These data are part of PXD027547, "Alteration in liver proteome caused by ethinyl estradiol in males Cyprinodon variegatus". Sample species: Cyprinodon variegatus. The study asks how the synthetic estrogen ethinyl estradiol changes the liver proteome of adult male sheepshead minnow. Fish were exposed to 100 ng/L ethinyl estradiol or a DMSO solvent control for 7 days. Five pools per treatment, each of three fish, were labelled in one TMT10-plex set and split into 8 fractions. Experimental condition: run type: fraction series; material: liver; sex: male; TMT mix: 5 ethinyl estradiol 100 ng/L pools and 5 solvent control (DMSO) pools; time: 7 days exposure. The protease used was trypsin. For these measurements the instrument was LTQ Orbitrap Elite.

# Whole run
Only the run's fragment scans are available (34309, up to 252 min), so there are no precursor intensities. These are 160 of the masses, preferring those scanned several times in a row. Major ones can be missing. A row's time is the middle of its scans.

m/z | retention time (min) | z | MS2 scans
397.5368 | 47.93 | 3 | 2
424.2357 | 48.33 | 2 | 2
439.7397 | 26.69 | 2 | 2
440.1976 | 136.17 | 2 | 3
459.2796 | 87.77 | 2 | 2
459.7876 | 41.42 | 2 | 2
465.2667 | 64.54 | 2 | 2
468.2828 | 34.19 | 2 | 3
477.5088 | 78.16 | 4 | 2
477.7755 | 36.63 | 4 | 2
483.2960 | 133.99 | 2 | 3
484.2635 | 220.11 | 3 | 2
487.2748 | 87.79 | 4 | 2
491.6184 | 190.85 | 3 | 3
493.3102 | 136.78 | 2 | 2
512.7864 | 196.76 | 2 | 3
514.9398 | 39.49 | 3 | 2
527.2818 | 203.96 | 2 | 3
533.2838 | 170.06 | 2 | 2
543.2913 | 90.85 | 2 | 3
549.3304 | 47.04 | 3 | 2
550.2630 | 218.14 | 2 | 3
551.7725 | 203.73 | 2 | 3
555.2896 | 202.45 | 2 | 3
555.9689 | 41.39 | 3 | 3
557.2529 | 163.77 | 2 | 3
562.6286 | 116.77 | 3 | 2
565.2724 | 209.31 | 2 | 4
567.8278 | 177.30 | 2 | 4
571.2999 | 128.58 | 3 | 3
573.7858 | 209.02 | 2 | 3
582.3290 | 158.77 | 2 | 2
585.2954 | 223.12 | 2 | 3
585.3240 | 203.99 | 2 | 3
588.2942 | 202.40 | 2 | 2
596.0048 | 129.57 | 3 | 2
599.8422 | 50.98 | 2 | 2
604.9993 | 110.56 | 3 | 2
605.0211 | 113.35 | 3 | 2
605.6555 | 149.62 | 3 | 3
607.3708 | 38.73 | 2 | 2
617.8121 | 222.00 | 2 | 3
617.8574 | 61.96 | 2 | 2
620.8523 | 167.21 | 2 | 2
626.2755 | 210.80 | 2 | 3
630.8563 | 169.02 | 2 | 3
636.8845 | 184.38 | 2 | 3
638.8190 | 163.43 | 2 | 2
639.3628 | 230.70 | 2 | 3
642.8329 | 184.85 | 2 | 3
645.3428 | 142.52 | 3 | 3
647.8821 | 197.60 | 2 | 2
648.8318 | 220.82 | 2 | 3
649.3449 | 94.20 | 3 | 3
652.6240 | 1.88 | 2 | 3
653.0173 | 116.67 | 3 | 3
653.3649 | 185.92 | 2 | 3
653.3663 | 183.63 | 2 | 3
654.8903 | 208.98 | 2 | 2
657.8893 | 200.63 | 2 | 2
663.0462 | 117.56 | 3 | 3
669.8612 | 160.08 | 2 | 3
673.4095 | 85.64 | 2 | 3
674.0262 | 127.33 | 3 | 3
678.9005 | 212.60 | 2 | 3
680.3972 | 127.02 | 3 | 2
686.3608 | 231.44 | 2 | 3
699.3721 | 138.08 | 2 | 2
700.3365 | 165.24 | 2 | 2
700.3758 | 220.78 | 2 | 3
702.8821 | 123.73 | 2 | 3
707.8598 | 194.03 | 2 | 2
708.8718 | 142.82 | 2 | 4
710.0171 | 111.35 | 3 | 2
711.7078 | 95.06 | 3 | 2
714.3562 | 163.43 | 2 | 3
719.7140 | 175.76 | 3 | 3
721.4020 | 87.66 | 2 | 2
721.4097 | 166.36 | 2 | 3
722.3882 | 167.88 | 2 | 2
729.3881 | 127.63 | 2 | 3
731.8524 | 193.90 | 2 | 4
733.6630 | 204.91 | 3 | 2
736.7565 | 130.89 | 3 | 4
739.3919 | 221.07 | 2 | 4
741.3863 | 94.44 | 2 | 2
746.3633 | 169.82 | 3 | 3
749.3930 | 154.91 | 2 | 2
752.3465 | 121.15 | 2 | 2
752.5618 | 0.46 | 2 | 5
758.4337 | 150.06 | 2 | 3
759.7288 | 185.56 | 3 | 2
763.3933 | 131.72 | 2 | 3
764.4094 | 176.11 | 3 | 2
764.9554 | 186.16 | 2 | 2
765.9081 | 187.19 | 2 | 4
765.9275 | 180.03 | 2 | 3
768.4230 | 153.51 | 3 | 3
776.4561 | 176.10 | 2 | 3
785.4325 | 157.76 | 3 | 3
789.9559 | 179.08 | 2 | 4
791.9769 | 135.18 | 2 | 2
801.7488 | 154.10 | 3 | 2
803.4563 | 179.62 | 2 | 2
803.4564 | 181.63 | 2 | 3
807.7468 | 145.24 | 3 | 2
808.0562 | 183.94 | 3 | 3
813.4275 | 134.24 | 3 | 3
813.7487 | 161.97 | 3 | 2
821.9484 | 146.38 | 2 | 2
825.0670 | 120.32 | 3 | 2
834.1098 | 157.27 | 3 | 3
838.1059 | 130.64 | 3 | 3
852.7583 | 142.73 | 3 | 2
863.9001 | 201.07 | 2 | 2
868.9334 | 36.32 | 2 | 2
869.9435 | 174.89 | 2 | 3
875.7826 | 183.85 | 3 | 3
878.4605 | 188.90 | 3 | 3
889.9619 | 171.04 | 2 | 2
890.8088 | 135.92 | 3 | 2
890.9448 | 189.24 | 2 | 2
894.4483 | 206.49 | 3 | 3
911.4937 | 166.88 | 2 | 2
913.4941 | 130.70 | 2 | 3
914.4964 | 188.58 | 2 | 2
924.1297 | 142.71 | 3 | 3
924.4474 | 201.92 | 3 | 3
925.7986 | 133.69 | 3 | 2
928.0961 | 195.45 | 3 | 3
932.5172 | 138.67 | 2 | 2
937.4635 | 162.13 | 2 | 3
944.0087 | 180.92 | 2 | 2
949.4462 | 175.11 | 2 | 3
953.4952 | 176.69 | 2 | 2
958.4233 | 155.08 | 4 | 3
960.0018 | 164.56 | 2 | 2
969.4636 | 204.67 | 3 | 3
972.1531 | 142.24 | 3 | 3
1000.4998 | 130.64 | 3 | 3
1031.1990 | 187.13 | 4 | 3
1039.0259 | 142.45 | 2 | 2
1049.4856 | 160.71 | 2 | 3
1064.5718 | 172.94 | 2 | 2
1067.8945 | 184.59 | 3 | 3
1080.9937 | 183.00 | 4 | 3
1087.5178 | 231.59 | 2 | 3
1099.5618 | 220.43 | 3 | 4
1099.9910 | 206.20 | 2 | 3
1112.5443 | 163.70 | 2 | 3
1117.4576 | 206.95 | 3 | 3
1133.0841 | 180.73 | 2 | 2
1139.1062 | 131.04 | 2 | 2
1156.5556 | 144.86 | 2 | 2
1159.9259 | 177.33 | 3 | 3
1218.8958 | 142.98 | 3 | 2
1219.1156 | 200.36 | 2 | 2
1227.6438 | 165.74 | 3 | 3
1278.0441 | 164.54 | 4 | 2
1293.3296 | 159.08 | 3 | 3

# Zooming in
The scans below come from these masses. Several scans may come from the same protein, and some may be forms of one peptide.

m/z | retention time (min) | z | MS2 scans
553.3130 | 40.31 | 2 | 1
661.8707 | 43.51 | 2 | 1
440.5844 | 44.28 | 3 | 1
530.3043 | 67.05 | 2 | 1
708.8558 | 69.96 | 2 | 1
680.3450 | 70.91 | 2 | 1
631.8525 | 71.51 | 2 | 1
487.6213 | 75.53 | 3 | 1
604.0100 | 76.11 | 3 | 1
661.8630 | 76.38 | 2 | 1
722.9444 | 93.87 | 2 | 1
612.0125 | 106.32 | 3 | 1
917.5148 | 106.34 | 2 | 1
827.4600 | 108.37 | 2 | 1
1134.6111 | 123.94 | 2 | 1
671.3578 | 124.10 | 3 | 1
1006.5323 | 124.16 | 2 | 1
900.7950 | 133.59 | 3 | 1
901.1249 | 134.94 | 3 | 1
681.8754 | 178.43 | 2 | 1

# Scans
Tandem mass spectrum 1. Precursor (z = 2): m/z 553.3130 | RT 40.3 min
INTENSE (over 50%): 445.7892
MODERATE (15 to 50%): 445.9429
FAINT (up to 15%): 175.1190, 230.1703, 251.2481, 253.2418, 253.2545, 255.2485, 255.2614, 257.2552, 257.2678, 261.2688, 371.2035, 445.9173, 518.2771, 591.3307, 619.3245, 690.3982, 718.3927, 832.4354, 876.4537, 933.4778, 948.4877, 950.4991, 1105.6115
Annotated peaks:
| m/z | ion |
|---|---|
| 175.1190 | y1 |
| 518.2771 | b3 |
| 619.3245 | b4 |
| 718.3927 | b5 |
| 832.4354 | b6 |
| 371.2035 | y3-17 |
| 591.3307 | a4 |
| 690.3982 | a5 |
| 1105.6115 | precursor |
| 230.1703 | whole tag |
Best hit: [TMT6plex]-SSNTVNVR
Est. probability: 0.90

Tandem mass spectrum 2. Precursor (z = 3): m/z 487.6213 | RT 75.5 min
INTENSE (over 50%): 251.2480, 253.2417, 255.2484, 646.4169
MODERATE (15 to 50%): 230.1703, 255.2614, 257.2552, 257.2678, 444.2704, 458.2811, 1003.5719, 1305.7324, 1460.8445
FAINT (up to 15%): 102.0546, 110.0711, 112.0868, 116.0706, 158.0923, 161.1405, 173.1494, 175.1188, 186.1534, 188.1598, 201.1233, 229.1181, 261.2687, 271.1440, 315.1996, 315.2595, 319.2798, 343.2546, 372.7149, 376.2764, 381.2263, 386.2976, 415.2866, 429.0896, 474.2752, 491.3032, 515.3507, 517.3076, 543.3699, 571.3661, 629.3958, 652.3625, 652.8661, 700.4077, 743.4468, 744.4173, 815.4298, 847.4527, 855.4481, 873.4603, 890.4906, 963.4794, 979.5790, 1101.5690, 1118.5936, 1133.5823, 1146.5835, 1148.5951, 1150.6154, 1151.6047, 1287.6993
Annotated peaks:
| m/z | ion |
|---|---|
| 175.1188 | y1 |
| 646.4169 | y4 |
| 381.2263 | y5^2 |
| 890.4906 | y6 |
| 1003.5719 | y7 |
| 1118.5936 | y8 |
| 343.2546 | b1 |
| 458.2811 | b2 |
| 571.3661 | b3 |
| 700.4077 | b4 |
| 815.4298 | b5 |
| 158.0923 | y1-17 |
| 515.3507 | y2-17 |
| 629.3958 | y4-17 |
| 315.1996 | y4-17^2 |
| 744.4173 | y5-17 |
| 372.7149 | y5-17^2 |
| 873.4603 | y6-17 |
| 1101.5690 | y8-17 |
| 315.2595 | a1 |
| 543.3699 | a3 |
| 1460.8445 | precursor |
| 102.0546 | imm(E) |
| 112.0868 | imm(R-17) |
| 230.1703 | whole tag |
Best hit: [TMT6plex]-IDIEDGGK[TMT6plex]R
Est. probability: 0.99

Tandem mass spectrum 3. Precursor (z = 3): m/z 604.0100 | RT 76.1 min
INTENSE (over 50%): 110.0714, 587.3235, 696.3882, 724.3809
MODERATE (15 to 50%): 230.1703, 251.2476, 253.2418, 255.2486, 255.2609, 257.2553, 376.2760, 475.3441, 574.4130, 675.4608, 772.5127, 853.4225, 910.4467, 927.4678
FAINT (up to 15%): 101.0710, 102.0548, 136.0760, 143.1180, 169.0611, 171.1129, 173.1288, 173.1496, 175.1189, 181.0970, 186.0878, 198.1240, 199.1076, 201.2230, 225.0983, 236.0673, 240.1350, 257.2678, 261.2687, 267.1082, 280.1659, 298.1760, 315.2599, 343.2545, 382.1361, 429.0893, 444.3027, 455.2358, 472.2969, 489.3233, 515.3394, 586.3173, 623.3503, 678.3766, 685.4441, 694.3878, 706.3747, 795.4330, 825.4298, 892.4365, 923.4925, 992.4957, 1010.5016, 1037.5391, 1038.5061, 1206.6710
Annotated peaks:
| m/z | ion |
|---|---|
| 376.2760 | y1 |
| 475.3441 | y2 |
| 574.4130 | y3 |
| 675.4608 | y4 |
| 772.5127 | y5 |
| 343.2545 | b1 |
| 472.2969 | b2 |
| 587.3235 | b3 |
| 724.3809 | b4 |
| 853.4225 | b5 |
| 910.4467 | b6 |
| 1038.5061 | b7 |
| 1206.6710 | y9-17 |
| 706.3747 | b4-18 |
| 892.4365 | b6-18 |
| 315.2599 | a1 |
| 444.3027 | a2 |
| 696.3882 | a4 |
| 825.4298 | a5 |
| 171.1129 | internal PT-28 |
| 181.0970 | internal PT-18 |
| 186.0878 | internal GQ |
| 199.1076 | internal PT |
| 267.1082 | internal HE |
| 280.1659 | internal PTV-18 |
| 298.1760 | internal PTV |
| 382.1361 | internal EDH |
| 101.0710 | imm(Q) |
| 102.0548 | imm(E) |
| 110.0714 | imm(H) |
| 230.1703 | whole tag |
Best hit: [TMT6plex]-LEDHEGQPTVVK[TMT6plex]
Est. probability: 0.99

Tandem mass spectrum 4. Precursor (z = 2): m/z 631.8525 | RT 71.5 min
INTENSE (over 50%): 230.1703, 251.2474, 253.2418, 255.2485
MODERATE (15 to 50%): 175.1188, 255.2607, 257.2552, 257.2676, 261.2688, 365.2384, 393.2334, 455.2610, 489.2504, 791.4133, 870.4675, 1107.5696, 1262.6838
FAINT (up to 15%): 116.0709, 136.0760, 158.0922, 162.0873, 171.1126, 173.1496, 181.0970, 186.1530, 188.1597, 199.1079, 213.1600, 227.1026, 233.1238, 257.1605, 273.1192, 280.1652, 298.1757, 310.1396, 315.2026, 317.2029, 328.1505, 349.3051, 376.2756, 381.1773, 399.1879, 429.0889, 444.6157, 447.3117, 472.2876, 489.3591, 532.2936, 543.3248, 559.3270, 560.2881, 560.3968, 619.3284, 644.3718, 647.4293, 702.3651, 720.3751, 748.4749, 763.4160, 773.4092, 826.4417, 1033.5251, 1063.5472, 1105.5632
Annotated peaks:
| m/z | ion |
|---|---|
| 175.1188 | y1 |
| 472.2876 | y4 |
| 543.3248 | y5 |
| 644.3718 | y6 |
| 773.4092 | y7 |
| 870.4675 | y8 |
| 393.2334 | b1 |
| 619.3284 | b3 |
| 720.3751 | b4 |
| 791.4133 | b5 |
| 158.0922 | y1-17 |
| 257.1605 | y2-17 |
| 455.2610 | y4-17 |
| 702.3651 | b4-18 |
| 365.2384 | a1 |
| 763.4160 | a5 |
| 280.1652 | internal PTV-18 |
| 298.1757 | internal PTV |
| 310.1396 | internal PET-18 |
| 328.1505 | internal PET |
| 399.1879 | internal PETA |
| 136.0760 | imm(Y) |
| 230.1703 | whole tag |
Best hit: [TMT6plex]-YPETAPTVR
Est. probability: 0.99

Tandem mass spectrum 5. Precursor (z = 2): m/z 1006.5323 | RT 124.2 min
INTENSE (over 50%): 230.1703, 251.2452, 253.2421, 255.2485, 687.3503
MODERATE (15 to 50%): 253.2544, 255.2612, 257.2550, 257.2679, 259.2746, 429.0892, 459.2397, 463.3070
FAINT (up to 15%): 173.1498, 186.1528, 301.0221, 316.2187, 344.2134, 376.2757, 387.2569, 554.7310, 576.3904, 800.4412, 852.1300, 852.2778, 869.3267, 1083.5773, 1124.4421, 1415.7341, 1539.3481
Annotated peaks:
| m/z | ion |
|---|---|
| 376.2757 | y1 |
| 463.3070 | y2 |
| 576.3904 | y3 |
| 1083.5773 | y8 |
| 344.2134 | b1 |
| 459.2397 | b2 |
| 687.3503 | b4 |
| 800.4412 | b5 |
| 316.2187 | a1 |
| 230.1703 | whole tag |
Best hit: [TMT6plex]-NDLDIEGGEYTLSK[TMT6plex]
Est. probability: 0.99

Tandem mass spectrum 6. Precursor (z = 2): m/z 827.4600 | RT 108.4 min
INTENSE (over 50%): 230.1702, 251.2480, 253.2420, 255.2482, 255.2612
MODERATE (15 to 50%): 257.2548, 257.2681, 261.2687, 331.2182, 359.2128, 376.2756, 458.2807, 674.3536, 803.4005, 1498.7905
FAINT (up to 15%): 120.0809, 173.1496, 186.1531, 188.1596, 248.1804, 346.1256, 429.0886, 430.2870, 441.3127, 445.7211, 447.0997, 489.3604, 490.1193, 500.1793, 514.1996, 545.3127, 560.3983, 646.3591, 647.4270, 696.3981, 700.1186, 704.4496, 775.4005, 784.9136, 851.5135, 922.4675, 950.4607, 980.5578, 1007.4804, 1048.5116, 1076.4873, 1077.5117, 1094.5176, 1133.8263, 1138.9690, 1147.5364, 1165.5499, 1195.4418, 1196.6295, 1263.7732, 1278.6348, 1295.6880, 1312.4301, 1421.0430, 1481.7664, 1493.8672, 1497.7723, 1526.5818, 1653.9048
Annotated peaks:
| m/z | ion |
|---|---|
| 376.2756 | y1 |
| 489.3604 | y2 |
| 560.3983 | y3 |
| 647.4270 | y4 |
| 704.4496 | y5 |
| 851.5135 | y6 |
| 980.5578 | y7 |
| 1196.6295 | y9 |
| 1295.6880 | y10 |
| 359.2128 | b1 |
| 458.2807 | b2 |
| 545.3127 | b3 |
| 674.3536 | b4 |
| 803.4005 | b5 |
| 950.4607 | b6 |
| 1007.4804 | b7 |
| 1094.5176 | b8 |
| 1165.5499 | b9 |
| 1278.6348 | b10 |
| 1147.5364 | b9-18 |
| 331.2182 | a1 |
| 430.2870 | a2 |
| 646.3591 | a4 |
| 775.4005 | a5 |
| 922.4675 | a6 |
| 1653.9048 | precursor |
| 346.1256 | internal SEE |
| 120.0809 | imm(F) |
| 230.1702 | whole tag |
Best hit: [TMT6plex]-EVSEEFGSAIK[TMT6plex]
Est. probability: 0.99

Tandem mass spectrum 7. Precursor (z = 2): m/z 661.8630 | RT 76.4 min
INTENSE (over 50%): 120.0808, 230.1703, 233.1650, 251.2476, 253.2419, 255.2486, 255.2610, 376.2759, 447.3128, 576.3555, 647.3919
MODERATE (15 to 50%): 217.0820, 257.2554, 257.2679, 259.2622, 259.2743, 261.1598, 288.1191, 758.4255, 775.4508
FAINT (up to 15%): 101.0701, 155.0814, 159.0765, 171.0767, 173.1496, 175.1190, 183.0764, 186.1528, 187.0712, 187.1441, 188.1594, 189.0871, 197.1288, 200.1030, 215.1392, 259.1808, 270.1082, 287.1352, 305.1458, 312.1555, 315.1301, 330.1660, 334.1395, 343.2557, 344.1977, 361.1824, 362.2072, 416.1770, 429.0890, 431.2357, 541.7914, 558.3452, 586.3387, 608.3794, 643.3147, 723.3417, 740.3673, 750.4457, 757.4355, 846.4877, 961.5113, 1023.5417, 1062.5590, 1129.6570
Annotated peaks:
| m/z | ion |
|---|---|
| 376.2759 | y1 |
| 447.3128 | y2 |
| 576.3555 | y3 |
| 647.3919 | y4 |
| 775.4508 | y5 |
| 846.4877 | y6 |
| 961.5113 | y7 |
| 1062.5590 | y8 |
| 261.1598 | b2 |
| 362.2072 | b3 |
| 558.3452 | y3-18 |
| 757.4355 | y5-18 |
| 758.4255 | y5-17 |
| 344.1977 | b3-18 |
| 233.1650 | a2 |
| 270.1082 | internal TDA-18 |
| 288.1191 | internal TDA |
| 312.1555 | internal LTD-18 |
| 315.1301 | internal DAQ |
| 330.1660 | internal LTD |
| 416.1770 | internal TDAQ |
| 101.0701 | imm(Q) |
| 120.0808 | imm(F) |
| 230.1703 | whole tag |
Best hit: FLTDAQAEAK[TMT6plex]
Est. probability: 0.99

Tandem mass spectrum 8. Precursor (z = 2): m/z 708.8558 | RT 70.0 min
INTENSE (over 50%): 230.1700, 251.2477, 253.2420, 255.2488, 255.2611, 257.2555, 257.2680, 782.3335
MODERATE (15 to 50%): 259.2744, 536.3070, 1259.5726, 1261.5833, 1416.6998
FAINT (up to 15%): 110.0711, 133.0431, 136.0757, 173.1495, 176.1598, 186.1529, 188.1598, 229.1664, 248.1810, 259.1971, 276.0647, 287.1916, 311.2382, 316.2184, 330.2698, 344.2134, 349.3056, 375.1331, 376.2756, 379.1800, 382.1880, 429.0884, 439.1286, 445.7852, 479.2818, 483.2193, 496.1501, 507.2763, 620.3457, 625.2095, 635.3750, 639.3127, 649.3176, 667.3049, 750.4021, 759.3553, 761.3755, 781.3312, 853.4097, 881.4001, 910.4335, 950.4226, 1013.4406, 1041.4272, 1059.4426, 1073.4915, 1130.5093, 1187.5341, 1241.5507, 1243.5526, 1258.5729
Annotated peaks:
| m/z | ion |
|---|---|
| 376.2756 | y1 |
| 536.3070 | y2 |
| 635.3750 | y3 |
| 750.4021 | y4 |
| 910.4335 | y5 |
| 1073.4915 | y6 |
| 1130.5093 | y7 |
| 287.1916 | b1 |
| 344.2134 | b2 |
| 507.2763 | b3 |
| 667.3049 | b4 |
| 782.3335 | b5 |
| 881.4001 | b6 |
| 1041.4272 | b7 |
| 259.1971 | a1 |
| 316.2184 | a2 |
| 479.2818 | a3 |
| 639.3127 | a4 |
| 853.4097 | a6 |
| 1013.4406 | a7 |
| 1416.6998 | precursor |
| 375.1331 | internal C[Carbamidomethyl]DV |
| 439.1286 | internal YC[Carbamidomethyl]D |
| 496.1501 | internal GYC[Carbamidomethyl]D |
| 133.0431 | imm(C(cam)) |
| 136.0757 | imm(Y) |
| 230.1700 | whole tag |
Best hit: [TMT6plex]-GGYC[Carbamidomethyl]DVC[Carbamidomethyl]K[TMT6plex]
Est. probability: 0.99

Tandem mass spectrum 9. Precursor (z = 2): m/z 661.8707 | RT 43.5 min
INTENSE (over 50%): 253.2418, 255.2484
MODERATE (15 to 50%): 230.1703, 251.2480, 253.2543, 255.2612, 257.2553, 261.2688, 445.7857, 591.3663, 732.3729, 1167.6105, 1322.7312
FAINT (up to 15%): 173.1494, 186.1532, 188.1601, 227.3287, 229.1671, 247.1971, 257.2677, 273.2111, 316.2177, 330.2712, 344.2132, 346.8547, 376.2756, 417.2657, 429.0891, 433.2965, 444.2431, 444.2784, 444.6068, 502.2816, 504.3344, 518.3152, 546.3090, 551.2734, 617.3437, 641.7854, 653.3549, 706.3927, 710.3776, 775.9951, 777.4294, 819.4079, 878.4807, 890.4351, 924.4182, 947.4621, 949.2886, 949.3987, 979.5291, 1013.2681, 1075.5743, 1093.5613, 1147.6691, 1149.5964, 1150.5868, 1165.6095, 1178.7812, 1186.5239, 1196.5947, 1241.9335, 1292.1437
Annotated peaks:
| m/z | ion |
|---|---|
| 376.2756 | y1 |
| 433.2965 | y2 |
| 504.3344 | y3 |
| 591.3663 | y4 |
| 706.3927 | y5 |
| 777.4294 | y6 |
| 878.4807 | y7 |
| 979.5291 | y8 |
| 344.2132 | b1 |
| 546.3090 | b3 |
| 617.3437 | b4 |
| 732.3729 | b5 |
| 819.4079 | b6 |
| 890.4351 | b7 |
| 947.4621 | b8 |
| 316.2177 | a1 |
| 417.2657 | a2 |
| 518.3152 | a3 |
| 653.3549 | precursor-17^2 |
| 1322.7312 | precursor |
| 230.1703 | whole tag |
Best hit: [TMT6plex]-NTTADSAGK[TMT6plex]
Est. probability: 0.99

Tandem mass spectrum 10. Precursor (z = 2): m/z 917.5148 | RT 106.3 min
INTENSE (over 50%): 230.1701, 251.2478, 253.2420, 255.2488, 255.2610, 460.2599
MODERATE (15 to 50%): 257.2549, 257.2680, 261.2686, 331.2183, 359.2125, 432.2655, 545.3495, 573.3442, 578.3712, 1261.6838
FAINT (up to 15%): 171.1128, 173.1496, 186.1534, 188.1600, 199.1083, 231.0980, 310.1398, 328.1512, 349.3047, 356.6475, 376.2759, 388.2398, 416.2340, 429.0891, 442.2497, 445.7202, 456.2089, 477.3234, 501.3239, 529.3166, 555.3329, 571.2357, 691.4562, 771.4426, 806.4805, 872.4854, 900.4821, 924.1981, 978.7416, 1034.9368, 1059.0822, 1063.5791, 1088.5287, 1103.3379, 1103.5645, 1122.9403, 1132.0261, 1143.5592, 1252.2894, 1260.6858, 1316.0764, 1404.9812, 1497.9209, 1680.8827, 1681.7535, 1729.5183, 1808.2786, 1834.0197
Annotated peaks:
| m/z | ion |
|---|---|
| 376.2759 | y1 |
| 477.3234 | y2 |
| 578.3712 | y3 |
| 691.4562 | y4 |
| 806.4805 | y5 |
| 1063.5791 | y7 |
| 1261.6838 | y9 |
| 359.2125 | b1 |
| 460.2599 | b2 |
| 573.3442 | b3 |
| 771.4426 | b5 |
| 900.4821 | b6 |
| 442.2497 | b2-18 |
| 555.3329 | b3-18 |
| 331.2183 | a1 |
| 432.2655 | a2 |
| 545.3495 | a3 |
| 1834.0197 | precursor |
| 310.1398 | internal PTE-18 |
| 328.1512 | internal PTE |
| 456.2089 | internal PTEQ |
| 571.2357 | internal PTEQD |
| 230.1701 | whole tag |
Best hit: [TMT6plex]-ETLPTEQDLTTK[TMT6plex]
Est. probability: 0.99

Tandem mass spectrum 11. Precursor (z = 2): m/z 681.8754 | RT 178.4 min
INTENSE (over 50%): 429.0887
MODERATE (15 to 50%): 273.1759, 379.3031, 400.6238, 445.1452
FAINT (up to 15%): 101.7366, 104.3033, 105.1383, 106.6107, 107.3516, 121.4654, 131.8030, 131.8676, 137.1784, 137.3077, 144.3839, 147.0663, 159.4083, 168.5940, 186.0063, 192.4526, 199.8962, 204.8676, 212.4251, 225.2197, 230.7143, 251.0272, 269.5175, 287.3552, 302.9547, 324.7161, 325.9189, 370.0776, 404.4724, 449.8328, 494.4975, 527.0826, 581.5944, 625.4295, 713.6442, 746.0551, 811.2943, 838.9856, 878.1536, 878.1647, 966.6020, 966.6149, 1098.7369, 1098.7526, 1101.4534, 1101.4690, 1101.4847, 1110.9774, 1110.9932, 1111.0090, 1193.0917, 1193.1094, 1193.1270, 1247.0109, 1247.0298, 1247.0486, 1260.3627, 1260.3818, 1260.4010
Annotated peaks: nothing assigned
Best hit: no confident match

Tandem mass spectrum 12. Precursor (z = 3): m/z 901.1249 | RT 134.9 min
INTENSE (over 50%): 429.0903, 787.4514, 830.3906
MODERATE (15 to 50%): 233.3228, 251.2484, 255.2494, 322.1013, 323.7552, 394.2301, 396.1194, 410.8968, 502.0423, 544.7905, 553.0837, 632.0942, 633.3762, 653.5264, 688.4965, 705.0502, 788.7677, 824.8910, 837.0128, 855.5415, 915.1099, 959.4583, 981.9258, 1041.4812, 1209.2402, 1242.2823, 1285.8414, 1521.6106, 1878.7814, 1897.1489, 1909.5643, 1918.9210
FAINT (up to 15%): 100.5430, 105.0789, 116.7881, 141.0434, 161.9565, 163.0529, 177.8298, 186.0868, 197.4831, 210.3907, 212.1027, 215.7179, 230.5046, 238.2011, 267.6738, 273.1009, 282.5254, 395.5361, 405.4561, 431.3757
Annotated peaks:
| m/z | ion |
|---|---|
| 633.3762 | y3 |
| 787.4514 | y5 |
| 394.2301 | y5^2 |
| 830.3906 | b5 |
| 1041.4812 | b7 |
Best hit: [TMT6plex]-VEC[Carbamidomethyl]PDPNVLEN[Deamidated]GNVFPGQEK[TMT6plex]
Est. probability: 0.35
Next best: [TMT6plex]-VEC[Carbamidomethyl]PDPNVLENGN[Deamidated]VFPGQEK[TMT6plex] 0.05

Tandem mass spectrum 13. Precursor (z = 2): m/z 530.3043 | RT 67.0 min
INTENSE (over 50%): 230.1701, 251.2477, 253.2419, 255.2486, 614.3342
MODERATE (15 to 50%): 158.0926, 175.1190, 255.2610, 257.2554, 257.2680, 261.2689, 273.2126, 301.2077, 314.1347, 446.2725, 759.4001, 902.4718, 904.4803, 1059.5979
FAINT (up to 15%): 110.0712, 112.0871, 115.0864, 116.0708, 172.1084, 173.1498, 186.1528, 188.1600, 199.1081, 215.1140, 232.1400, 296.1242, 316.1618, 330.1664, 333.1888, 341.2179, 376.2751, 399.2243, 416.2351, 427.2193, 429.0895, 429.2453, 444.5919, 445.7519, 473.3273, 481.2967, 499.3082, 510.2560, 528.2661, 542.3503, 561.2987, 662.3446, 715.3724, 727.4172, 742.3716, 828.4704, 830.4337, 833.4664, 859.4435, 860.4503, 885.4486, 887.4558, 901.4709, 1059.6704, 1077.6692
Annotated peaks:
| m/z | ion |
|---|---|
| 175.1190 | y1 |
| 232.1400 | y2 |
| 333.1888 | y3 |
| 446.2725 | y4 |
| 561.2987 | y5 |
| 662.3446 | y6 |
| 759.4001 | y7 |
| 301.2077 | b1 |
| 499.3082 | b3 |
| 614.3342 | b4 |
| 727.4172 | b5 |
| 828.4704 | b6 |
| 158.0926 | y1-17 |
| 215.1140 | y2-17 |
| 316.1618 | y3-17 |
| 429.2453 | y4-17 |
| 742.3716 | y7-17 |
| 481.2967 | b3-18 |
| 273.2126 | a1 |
| 1059.5979 | precursor |
| 296.1242 | internal PTD-18 |
| 314.1347 | internal PTD |
| 330.1664 | internal TDL |
| 427.2193 | internal PTDL |
| 528.2661 | internal PTDLT |
| 112.0871 | imm(R-17) |
| 230.1701 | whole tag |
Best hit: [TMT6plex]-APTDLTGR
Est. probability: 0.99

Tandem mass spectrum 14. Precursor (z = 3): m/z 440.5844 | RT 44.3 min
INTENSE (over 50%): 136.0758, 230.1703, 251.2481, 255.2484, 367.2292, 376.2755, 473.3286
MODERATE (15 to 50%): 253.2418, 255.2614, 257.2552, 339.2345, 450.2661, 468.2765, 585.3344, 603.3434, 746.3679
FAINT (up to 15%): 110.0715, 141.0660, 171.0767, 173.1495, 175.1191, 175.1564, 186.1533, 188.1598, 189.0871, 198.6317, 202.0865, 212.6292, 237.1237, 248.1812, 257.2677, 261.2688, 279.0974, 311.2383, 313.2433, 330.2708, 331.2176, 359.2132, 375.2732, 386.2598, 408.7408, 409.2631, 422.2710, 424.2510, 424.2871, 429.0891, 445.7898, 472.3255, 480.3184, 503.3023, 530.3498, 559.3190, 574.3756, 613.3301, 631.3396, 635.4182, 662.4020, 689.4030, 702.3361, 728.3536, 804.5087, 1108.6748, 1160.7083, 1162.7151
Annotated peaks:
| m/z | ion |
|---|---|
| 376.2755 | y1 |
| 473.3286 | y2 |
| 574.3756 | y3 |
| 689.4030 | y4 |
| 367.2292 | b1 |
| 468.2765 | b2 |
| 631.3396 | b3 |
| 746.3679 | b4 |
| 450.2661 | b2-18 |
| 613.3301 | b3-18 |
| 728.3536 | b4-18 |
| 339.2345 | a1 |
| 603.3434 | a3 |
| 279.0974 | internal YD |
| 110.0715 | imm(H) |
| 136.0758 | imm(Y) |
| 230.1703 | whole tag |
Best hit: [TMT6plex]-HTYDTPK[TMT6plex]
Est. probability: 0.99

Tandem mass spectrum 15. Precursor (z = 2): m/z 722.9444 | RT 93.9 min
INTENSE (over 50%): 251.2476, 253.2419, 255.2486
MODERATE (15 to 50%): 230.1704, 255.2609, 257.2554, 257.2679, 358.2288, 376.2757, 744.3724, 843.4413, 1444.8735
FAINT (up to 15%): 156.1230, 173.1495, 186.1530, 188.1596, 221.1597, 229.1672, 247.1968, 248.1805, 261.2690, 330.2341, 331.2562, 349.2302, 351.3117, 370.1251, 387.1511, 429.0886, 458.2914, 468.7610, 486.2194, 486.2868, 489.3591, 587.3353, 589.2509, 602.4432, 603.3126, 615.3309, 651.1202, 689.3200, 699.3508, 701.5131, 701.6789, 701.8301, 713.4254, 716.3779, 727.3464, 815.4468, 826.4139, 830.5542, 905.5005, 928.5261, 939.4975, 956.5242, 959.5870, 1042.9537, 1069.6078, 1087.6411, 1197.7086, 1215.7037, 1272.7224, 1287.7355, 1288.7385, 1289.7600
Annotated peaks:
| m/z | ion |
|---|---|
| 376.2757 | y1 |
| 489.3591 | y2 |
| 602.4432 | y3 |
| 701.5131 | y4 |
| 830.5542 | y5 |
| 358.2288 | b1 |
| 486.2868 | b2 |
| 615.3309 | b3 |
| 744.3724 | b4 |
| 843.4413 | b5 |
| 956.5242 | b6 |
| 1069.6078 | b7 |
| 727.3464 | b4-17 |
| 826.4139 | b5-17 |
| 939.4975 | b6-17 |
| 330.2341 | a1 |
| 458.2914 | a2 |
| 587.3353 | a3 |
| 716.3779 | a4 |
| 815.4468 | a5 |
| 928.5261 | a6 |
| 1444.8735 | precursor |
| 387.1511 | internal QEE |
| 486.2194 | internal QEEV |
| 230.1704 | whole tag |
Best hit: [TMT6plex]-QQEEVLLK[TMT6plex]
Est. probability: 0.99

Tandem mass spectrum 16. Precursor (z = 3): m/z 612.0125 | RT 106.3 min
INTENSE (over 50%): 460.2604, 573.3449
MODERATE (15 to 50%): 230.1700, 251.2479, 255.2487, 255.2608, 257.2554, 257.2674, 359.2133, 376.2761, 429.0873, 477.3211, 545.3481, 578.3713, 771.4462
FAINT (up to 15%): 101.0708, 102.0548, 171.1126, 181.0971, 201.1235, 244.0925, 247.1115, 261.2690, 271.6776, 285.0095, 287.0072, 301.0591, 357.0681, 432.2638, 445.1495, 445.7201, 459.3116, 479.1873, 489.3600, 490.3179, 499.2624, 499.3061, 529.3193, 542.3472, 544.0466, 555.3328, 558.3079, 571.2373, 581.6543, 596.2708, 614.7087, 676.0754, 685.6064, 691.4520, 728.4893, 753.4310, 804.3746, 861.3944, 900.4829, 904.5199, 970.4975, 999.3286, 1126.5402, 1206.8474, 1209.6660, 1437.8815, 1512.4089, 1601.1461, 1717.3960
Same neutral mass as scan 10, at another charge and at about the same time. The peaks in common include that scan's b2, b3, b5, b6, y1, y2, y3 and y4.
Annotated peaks:
| m/z | ion |
|---|---|
| 376.2761 | y1 |
| 477.3211 | y2 |
| 578.3713 | y3 |
| 691.4520 | y4 |
| 359.2133 | b1 |
| 460.2604 | b2 |
| 573.3449 | b3 |
| 771.4462 | b5 |
| 900.4829 | b6 |
| 459.3116 | y2-18 |
| 555.3328 | b3-18 |
| 753.4310 | b5-18 |
| 1126.5402 | b8-17 |
| 432.2638 | a2 |
| 545.3481 | a3 |
| 244.0925 | internal QD |
| 571.2373 | internal PTEQD |
| 101.0708 | imm(Q) |
| 102.0548 | imm(E) |
| 230.1700 | whole tag |
Best hit: [TMT6plex]-ETLPTEQDLTTK[TMT6plex]
Est. probability: 0.99

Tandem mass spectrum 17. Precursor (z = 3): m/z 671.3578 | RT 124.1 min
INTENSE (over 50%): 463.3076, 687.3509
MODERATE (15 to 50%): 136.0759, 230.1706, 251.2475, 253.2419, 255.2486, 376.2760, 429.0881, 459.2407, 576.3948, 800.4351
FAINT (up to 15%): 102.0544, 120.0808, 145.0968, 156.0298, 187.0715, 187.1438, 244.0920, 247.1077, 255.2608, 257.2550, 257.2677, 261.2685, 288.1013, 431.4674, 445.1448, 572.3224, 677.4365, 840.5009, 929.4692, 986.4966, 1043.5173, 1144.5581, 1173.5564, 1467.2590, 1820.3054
The same neutral mass as scan 5, at another charge and at about the same time. Recurring here: scan 5's b2, b4, b5, y1, y2 and y3.
Annotated peaks:
| m/z | ion |
|---|---|
| 376.2760 | y1 |
| 463.3076 | y2 |
| 576.3948 | y3 |
| 677.4365 | y4 |
| 840.5009 | y5 |
| 459.2407 | b2 |
| 572.3224 | b3 |
| 687.3509 | b4 |
| 800.4351 | b5 |
| 929.4692 | b6 |
| 986.4966 | b7 |
| 1043.5173 | b8 |
| 187.0715 | internal EG |
| 244.0920 | internal EGG |
| 102.0544 | imm(E) |
| 136.0759 | imm(Y) |
| 230.1706 | whole tag |
Best hit: [TMT6plex]-NDLDIEGGEYTLSK[TMT6plex]
Est. probability: 0.99

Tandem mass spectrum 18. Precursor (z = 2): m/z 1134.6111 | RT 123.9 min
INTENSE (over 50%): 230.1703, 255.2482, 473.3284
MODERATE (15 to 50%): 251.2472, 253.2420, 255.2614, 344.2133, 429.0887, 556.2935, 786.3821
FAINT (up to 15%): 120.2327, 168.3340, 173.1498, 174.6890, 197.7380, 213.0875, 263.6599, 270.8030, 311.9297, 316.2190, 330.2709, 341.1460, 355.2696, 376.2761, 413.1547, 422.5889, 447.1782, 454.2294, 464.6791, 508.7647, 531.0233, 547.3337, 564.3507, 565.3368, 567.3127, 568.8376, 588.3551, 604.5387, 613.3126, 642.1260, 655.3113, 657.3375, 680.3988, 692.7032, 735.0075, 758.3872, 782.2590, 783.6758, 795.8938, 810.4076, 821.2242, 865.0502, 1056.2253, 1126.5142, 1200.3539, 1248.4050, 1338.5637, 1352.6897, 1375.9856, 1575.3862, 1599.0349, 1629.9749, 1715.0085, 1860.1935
Annotated peaks:
| m/z | ion |
|---|---|
| 376.2761 | y1 |
| 473.3284 | y2 |
| 588.3551 | y3 |
| 344.2133 | b1 |
| 556.2935 | b3 |
| 657.3375 | b4 |
| 786.3821 | b5 |
| 1126.5142 | b9 |
| 1352.6897 | b11 |
| 316.2190 | a1 |
| 758.3872 | a5 |
| 341.1460 | internal EPGG |
| 454.2294 | internal PGGEL |
| 567.3127 | internal PGGELL |
| 230.1703 | whole tag |
Best hit: [TMT6plex]-NPDTEPGGELLLGGTDPK[TMT6plex]
Est. probability: 0.99

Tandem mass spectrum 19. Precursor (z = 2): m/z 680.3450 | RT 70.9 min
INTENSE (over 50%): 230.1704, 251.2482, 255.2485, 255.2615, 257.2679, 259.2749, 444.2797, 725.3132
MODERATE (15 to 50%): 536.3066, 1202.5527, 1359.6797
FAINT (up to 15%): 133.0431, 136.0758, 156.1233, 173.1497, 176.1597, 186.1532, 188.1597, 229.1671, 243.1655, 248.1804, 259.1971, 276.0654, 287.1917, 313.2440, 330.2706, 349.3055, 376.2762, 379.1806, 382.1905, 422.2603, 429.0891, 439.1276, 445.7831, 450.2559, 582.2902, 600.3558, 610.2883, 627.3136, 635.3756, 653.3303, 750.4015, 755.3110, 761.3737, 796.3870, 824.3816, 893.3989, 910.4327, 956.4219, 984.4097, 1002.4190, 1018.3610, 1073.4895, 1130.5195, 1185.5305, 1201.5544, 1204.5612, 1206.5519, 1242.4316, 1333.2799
Relative to scan 8, the neutral mass is about 57.02 Da lighter. Shared peaks include that scan's b1, y1, y2, y3, y4, y5 and y6. Moved by the same mass: that scan's b3 to 450.2559 (b2 here), b4 to 610.2883 (b3 here), b5 to 725.3132 (b4 here), b6 to 824.3816 (b5 here), b7 to 984.4097 (b6 here).
Annotated peaks:
| m/z | ion |
|---|---|
| 376.2762 | y1 |
| 536.3066 | y2 |
| 635.3756 | y3 |
| 750.4015 | y4 |
| 910.4327 | y5 |
| 1073.4895 | y6 |
| 287.1917 | b1 |
| 450.2559 | b2 |
| 610.2883 | b3 |
| 725.3132 | b4 |
| 824.3816 | b5 |
| 984.4097 | b6 |
| 893.3989 | y5-17 |
| 259.1971 | a1 |
| 422.2603 | a2 |
| 582.2902 | a3 |
| 796.3870 | a5 |
| 956.4219 | a6 |
| 1359.6797 | precursor |
| 439.1276 | internal YC[Carbamidomethyl]D |
| 133.0431 | imm(C(cam)) |
| 136.0758 | imm(Y) |
| 230.1704 | whole tag |
Best hit: [TMT6plex]-GYC[Carbamidomethyl]DVC[Carbamidomethyl]K[TMT6plex]
Est. probability: 0.99

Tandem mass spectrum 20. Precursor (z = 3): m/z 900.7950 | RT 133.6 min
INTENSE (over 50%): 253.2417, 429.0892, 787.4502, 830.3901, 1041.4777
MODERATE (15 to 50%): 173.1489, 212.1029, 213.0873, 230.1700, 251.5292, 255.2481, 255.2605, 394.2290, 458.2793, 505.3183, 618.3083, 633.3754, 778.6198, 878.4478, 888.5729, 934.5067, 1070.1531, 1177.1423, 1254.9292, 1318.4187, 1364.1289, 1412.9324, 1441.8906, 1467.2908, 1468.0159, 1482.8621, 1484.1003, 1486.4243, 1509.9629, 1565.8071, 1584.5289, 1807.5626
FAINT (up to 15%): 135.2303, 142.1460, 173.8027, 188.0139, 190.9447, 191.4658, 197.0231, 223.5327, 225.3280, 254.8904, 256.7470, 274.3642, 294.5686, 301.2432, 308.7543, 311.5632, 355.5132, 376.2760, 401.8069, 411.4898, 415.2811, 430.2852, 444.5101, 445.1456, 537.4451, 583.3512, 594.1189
Annotated peaks:
| m/z | ion |
|---|---|
| 376.2760 | y1 |
| 505.3183 | y2 |
| 633.3754 | y3 |
| 787.4502 | y5 |
| 394.2290 | y5^2 |
| 934.5067 | y6 |
| 458.2793 | b2 |
| 618.3083 | b3 |
| 830.3901 | b5 |
| 1041.4777 | b7 |
| 301.2432 | a1 |
| 430.2852 | a2 |
| 230.1700 | whole tag |
Best hit: [TMT6plex]-VEC[Carbamidomethyl]PDPNVLENGNVFPGQEK[TMT6plex]
Est. probability: 0.90

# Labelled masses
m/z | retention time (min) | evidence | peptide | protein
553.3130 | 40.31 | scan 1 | [TMT6plex]-SSNTVNVR | threonine--tRNA ligase (A0A3Q2CWQ3)
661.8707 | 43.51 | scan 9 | [TMT6plex]-NTTADSAGK[TMT6plex] | threonine--tRNA ligase (A0A3Q2CWQ3)
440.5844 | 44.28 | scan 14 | [TMT6plex]-HTYDTPK[TMT6plex] | C3/C5 convertase (A0A3Q2CA44)
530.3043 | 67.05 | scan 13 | [TMT6plex]-APTDLTGR | Cysteine--tRNA ligase, cytoplasmic (A0A3Q2GJB7)
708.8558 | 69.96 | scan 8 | [TMT6plex]-GGYC[Carbamidomethyl]DVC[Carbamidomethyl]K[TMT6plex] | Prosaposin (A0A3Q2CDA2)
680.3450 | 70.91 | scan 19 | [TMT6plex]-GYC[Carbamidomethyl]DVC[Carbamidomethyl]K[TMT6plex] | Prosaposin (A0A3Q2CDA2)
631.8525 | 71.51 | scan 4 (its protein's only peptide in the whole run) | [TMT6plex]-YPETAPTVR | Ubiquitin-conjugating enzyme E2 variant 2 (A0A3Q2E9C8) (rests on one peptide)
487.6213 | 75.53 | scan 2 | [TMT6plex]-IDIEDGGK[TMT6plex]R | C3/C5 convertase (A0A3Q2CA44)
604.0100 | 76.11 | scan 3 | [TMT6plex]-LEDHEGQPTVVK[TMT6plex] | Cysteine--tRNA ligase, cytoplasmic (A0A3Q2GJB7)
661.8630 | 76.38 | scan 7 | FLTDAQAEAK[TMT6plex] | Prosaposin (A0A3Q2CDA2)
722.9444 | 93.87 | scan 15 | [TMT6plex]-QQEEVLLK[TMT6plex] | C3/C5 convertase (A0A3Q2CA44)
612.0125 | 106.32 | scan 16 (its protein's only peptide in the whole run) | [TMT6plex]-ETLPTEQDLTTK[TMT6plex] | Proteasome subunit alpha type-1 (A0A3Q2D331) (rests on one peptide)
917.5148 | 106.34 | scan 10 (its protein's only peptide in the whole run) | [TMT6plex]-ETLPTEQDLTTK[TMT6plex] | Proteasome subunit alpha type-1 (A0A3Q2D331) (rests on one peptide)
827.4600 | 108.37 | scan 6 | [TMT6plex]-EVSEEFGSAIK[TMT6plex] | C3/C5 convertase (A0A3Q2CA44)
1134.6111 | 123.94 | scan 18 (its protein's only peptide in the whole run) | [TMT6plex]-NPDTEPGGELLLGGTDPK[TMT6plex] | Cathepsin D (A0A3Q2FFT0) (rests on one peptide)
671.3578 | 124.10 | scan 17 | [TMT6plex]-NDLDIEGGEYTLSK[TMT6plex] | C3/C5 convertase (A0A3Q2CA44)
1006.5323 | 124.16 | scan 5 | [TMT6plex]-NDLDIEGGEYTLSK[TMT6plex] | C3/C5 convertase (A0A3Q2CA44)
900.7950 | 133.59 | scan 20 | [TMT6plex]-VEC[Carbamidomethyl]PDPNVLENGNVFPGQEK[TMT6plex] | C3/C5 convertase (A0A3Q2CA44)
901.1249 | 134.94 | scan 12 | [TMT6plex]-VEC[Carbamidomethyl]PDPNVLEN[Deamidated]GNVFPGQEK[TMT6plex] (only a guess) | C3/C5 convertase (A0A3Q2CA44), if the peptide is right
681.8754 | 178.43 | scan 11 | unassigned | -

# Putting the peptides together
- Scans 1 and 9: 2 peptides of threonine--tRNA ligase (A0A3Q2CWQ3). These scans cover residues 36-44 and 682-689 of its 723 residues.
- Scans 2, 5, 6, 14, 15, 17 and 20: 6 peptides of C3/C5 convertase (A0A3Q2CA44). These scans cover residues 30-43, 90-109, 212-229, 528-536 and 607-614 of its 760 residues. Scan 12 may belong here too.
- Scans 3 and 13: 2 peptides of Cysteine--tRNA ligase, cytoplasmic (A0A3Q2GJB7). These scans cover residues 565-572 and 720-731 of its 837 residues.
- Scans 7, 8 and 19: 3 peptides of Prosaposin (A0A3Q2CDA2). These scans cover residues 207-216 and 419-426 of its 537 residues.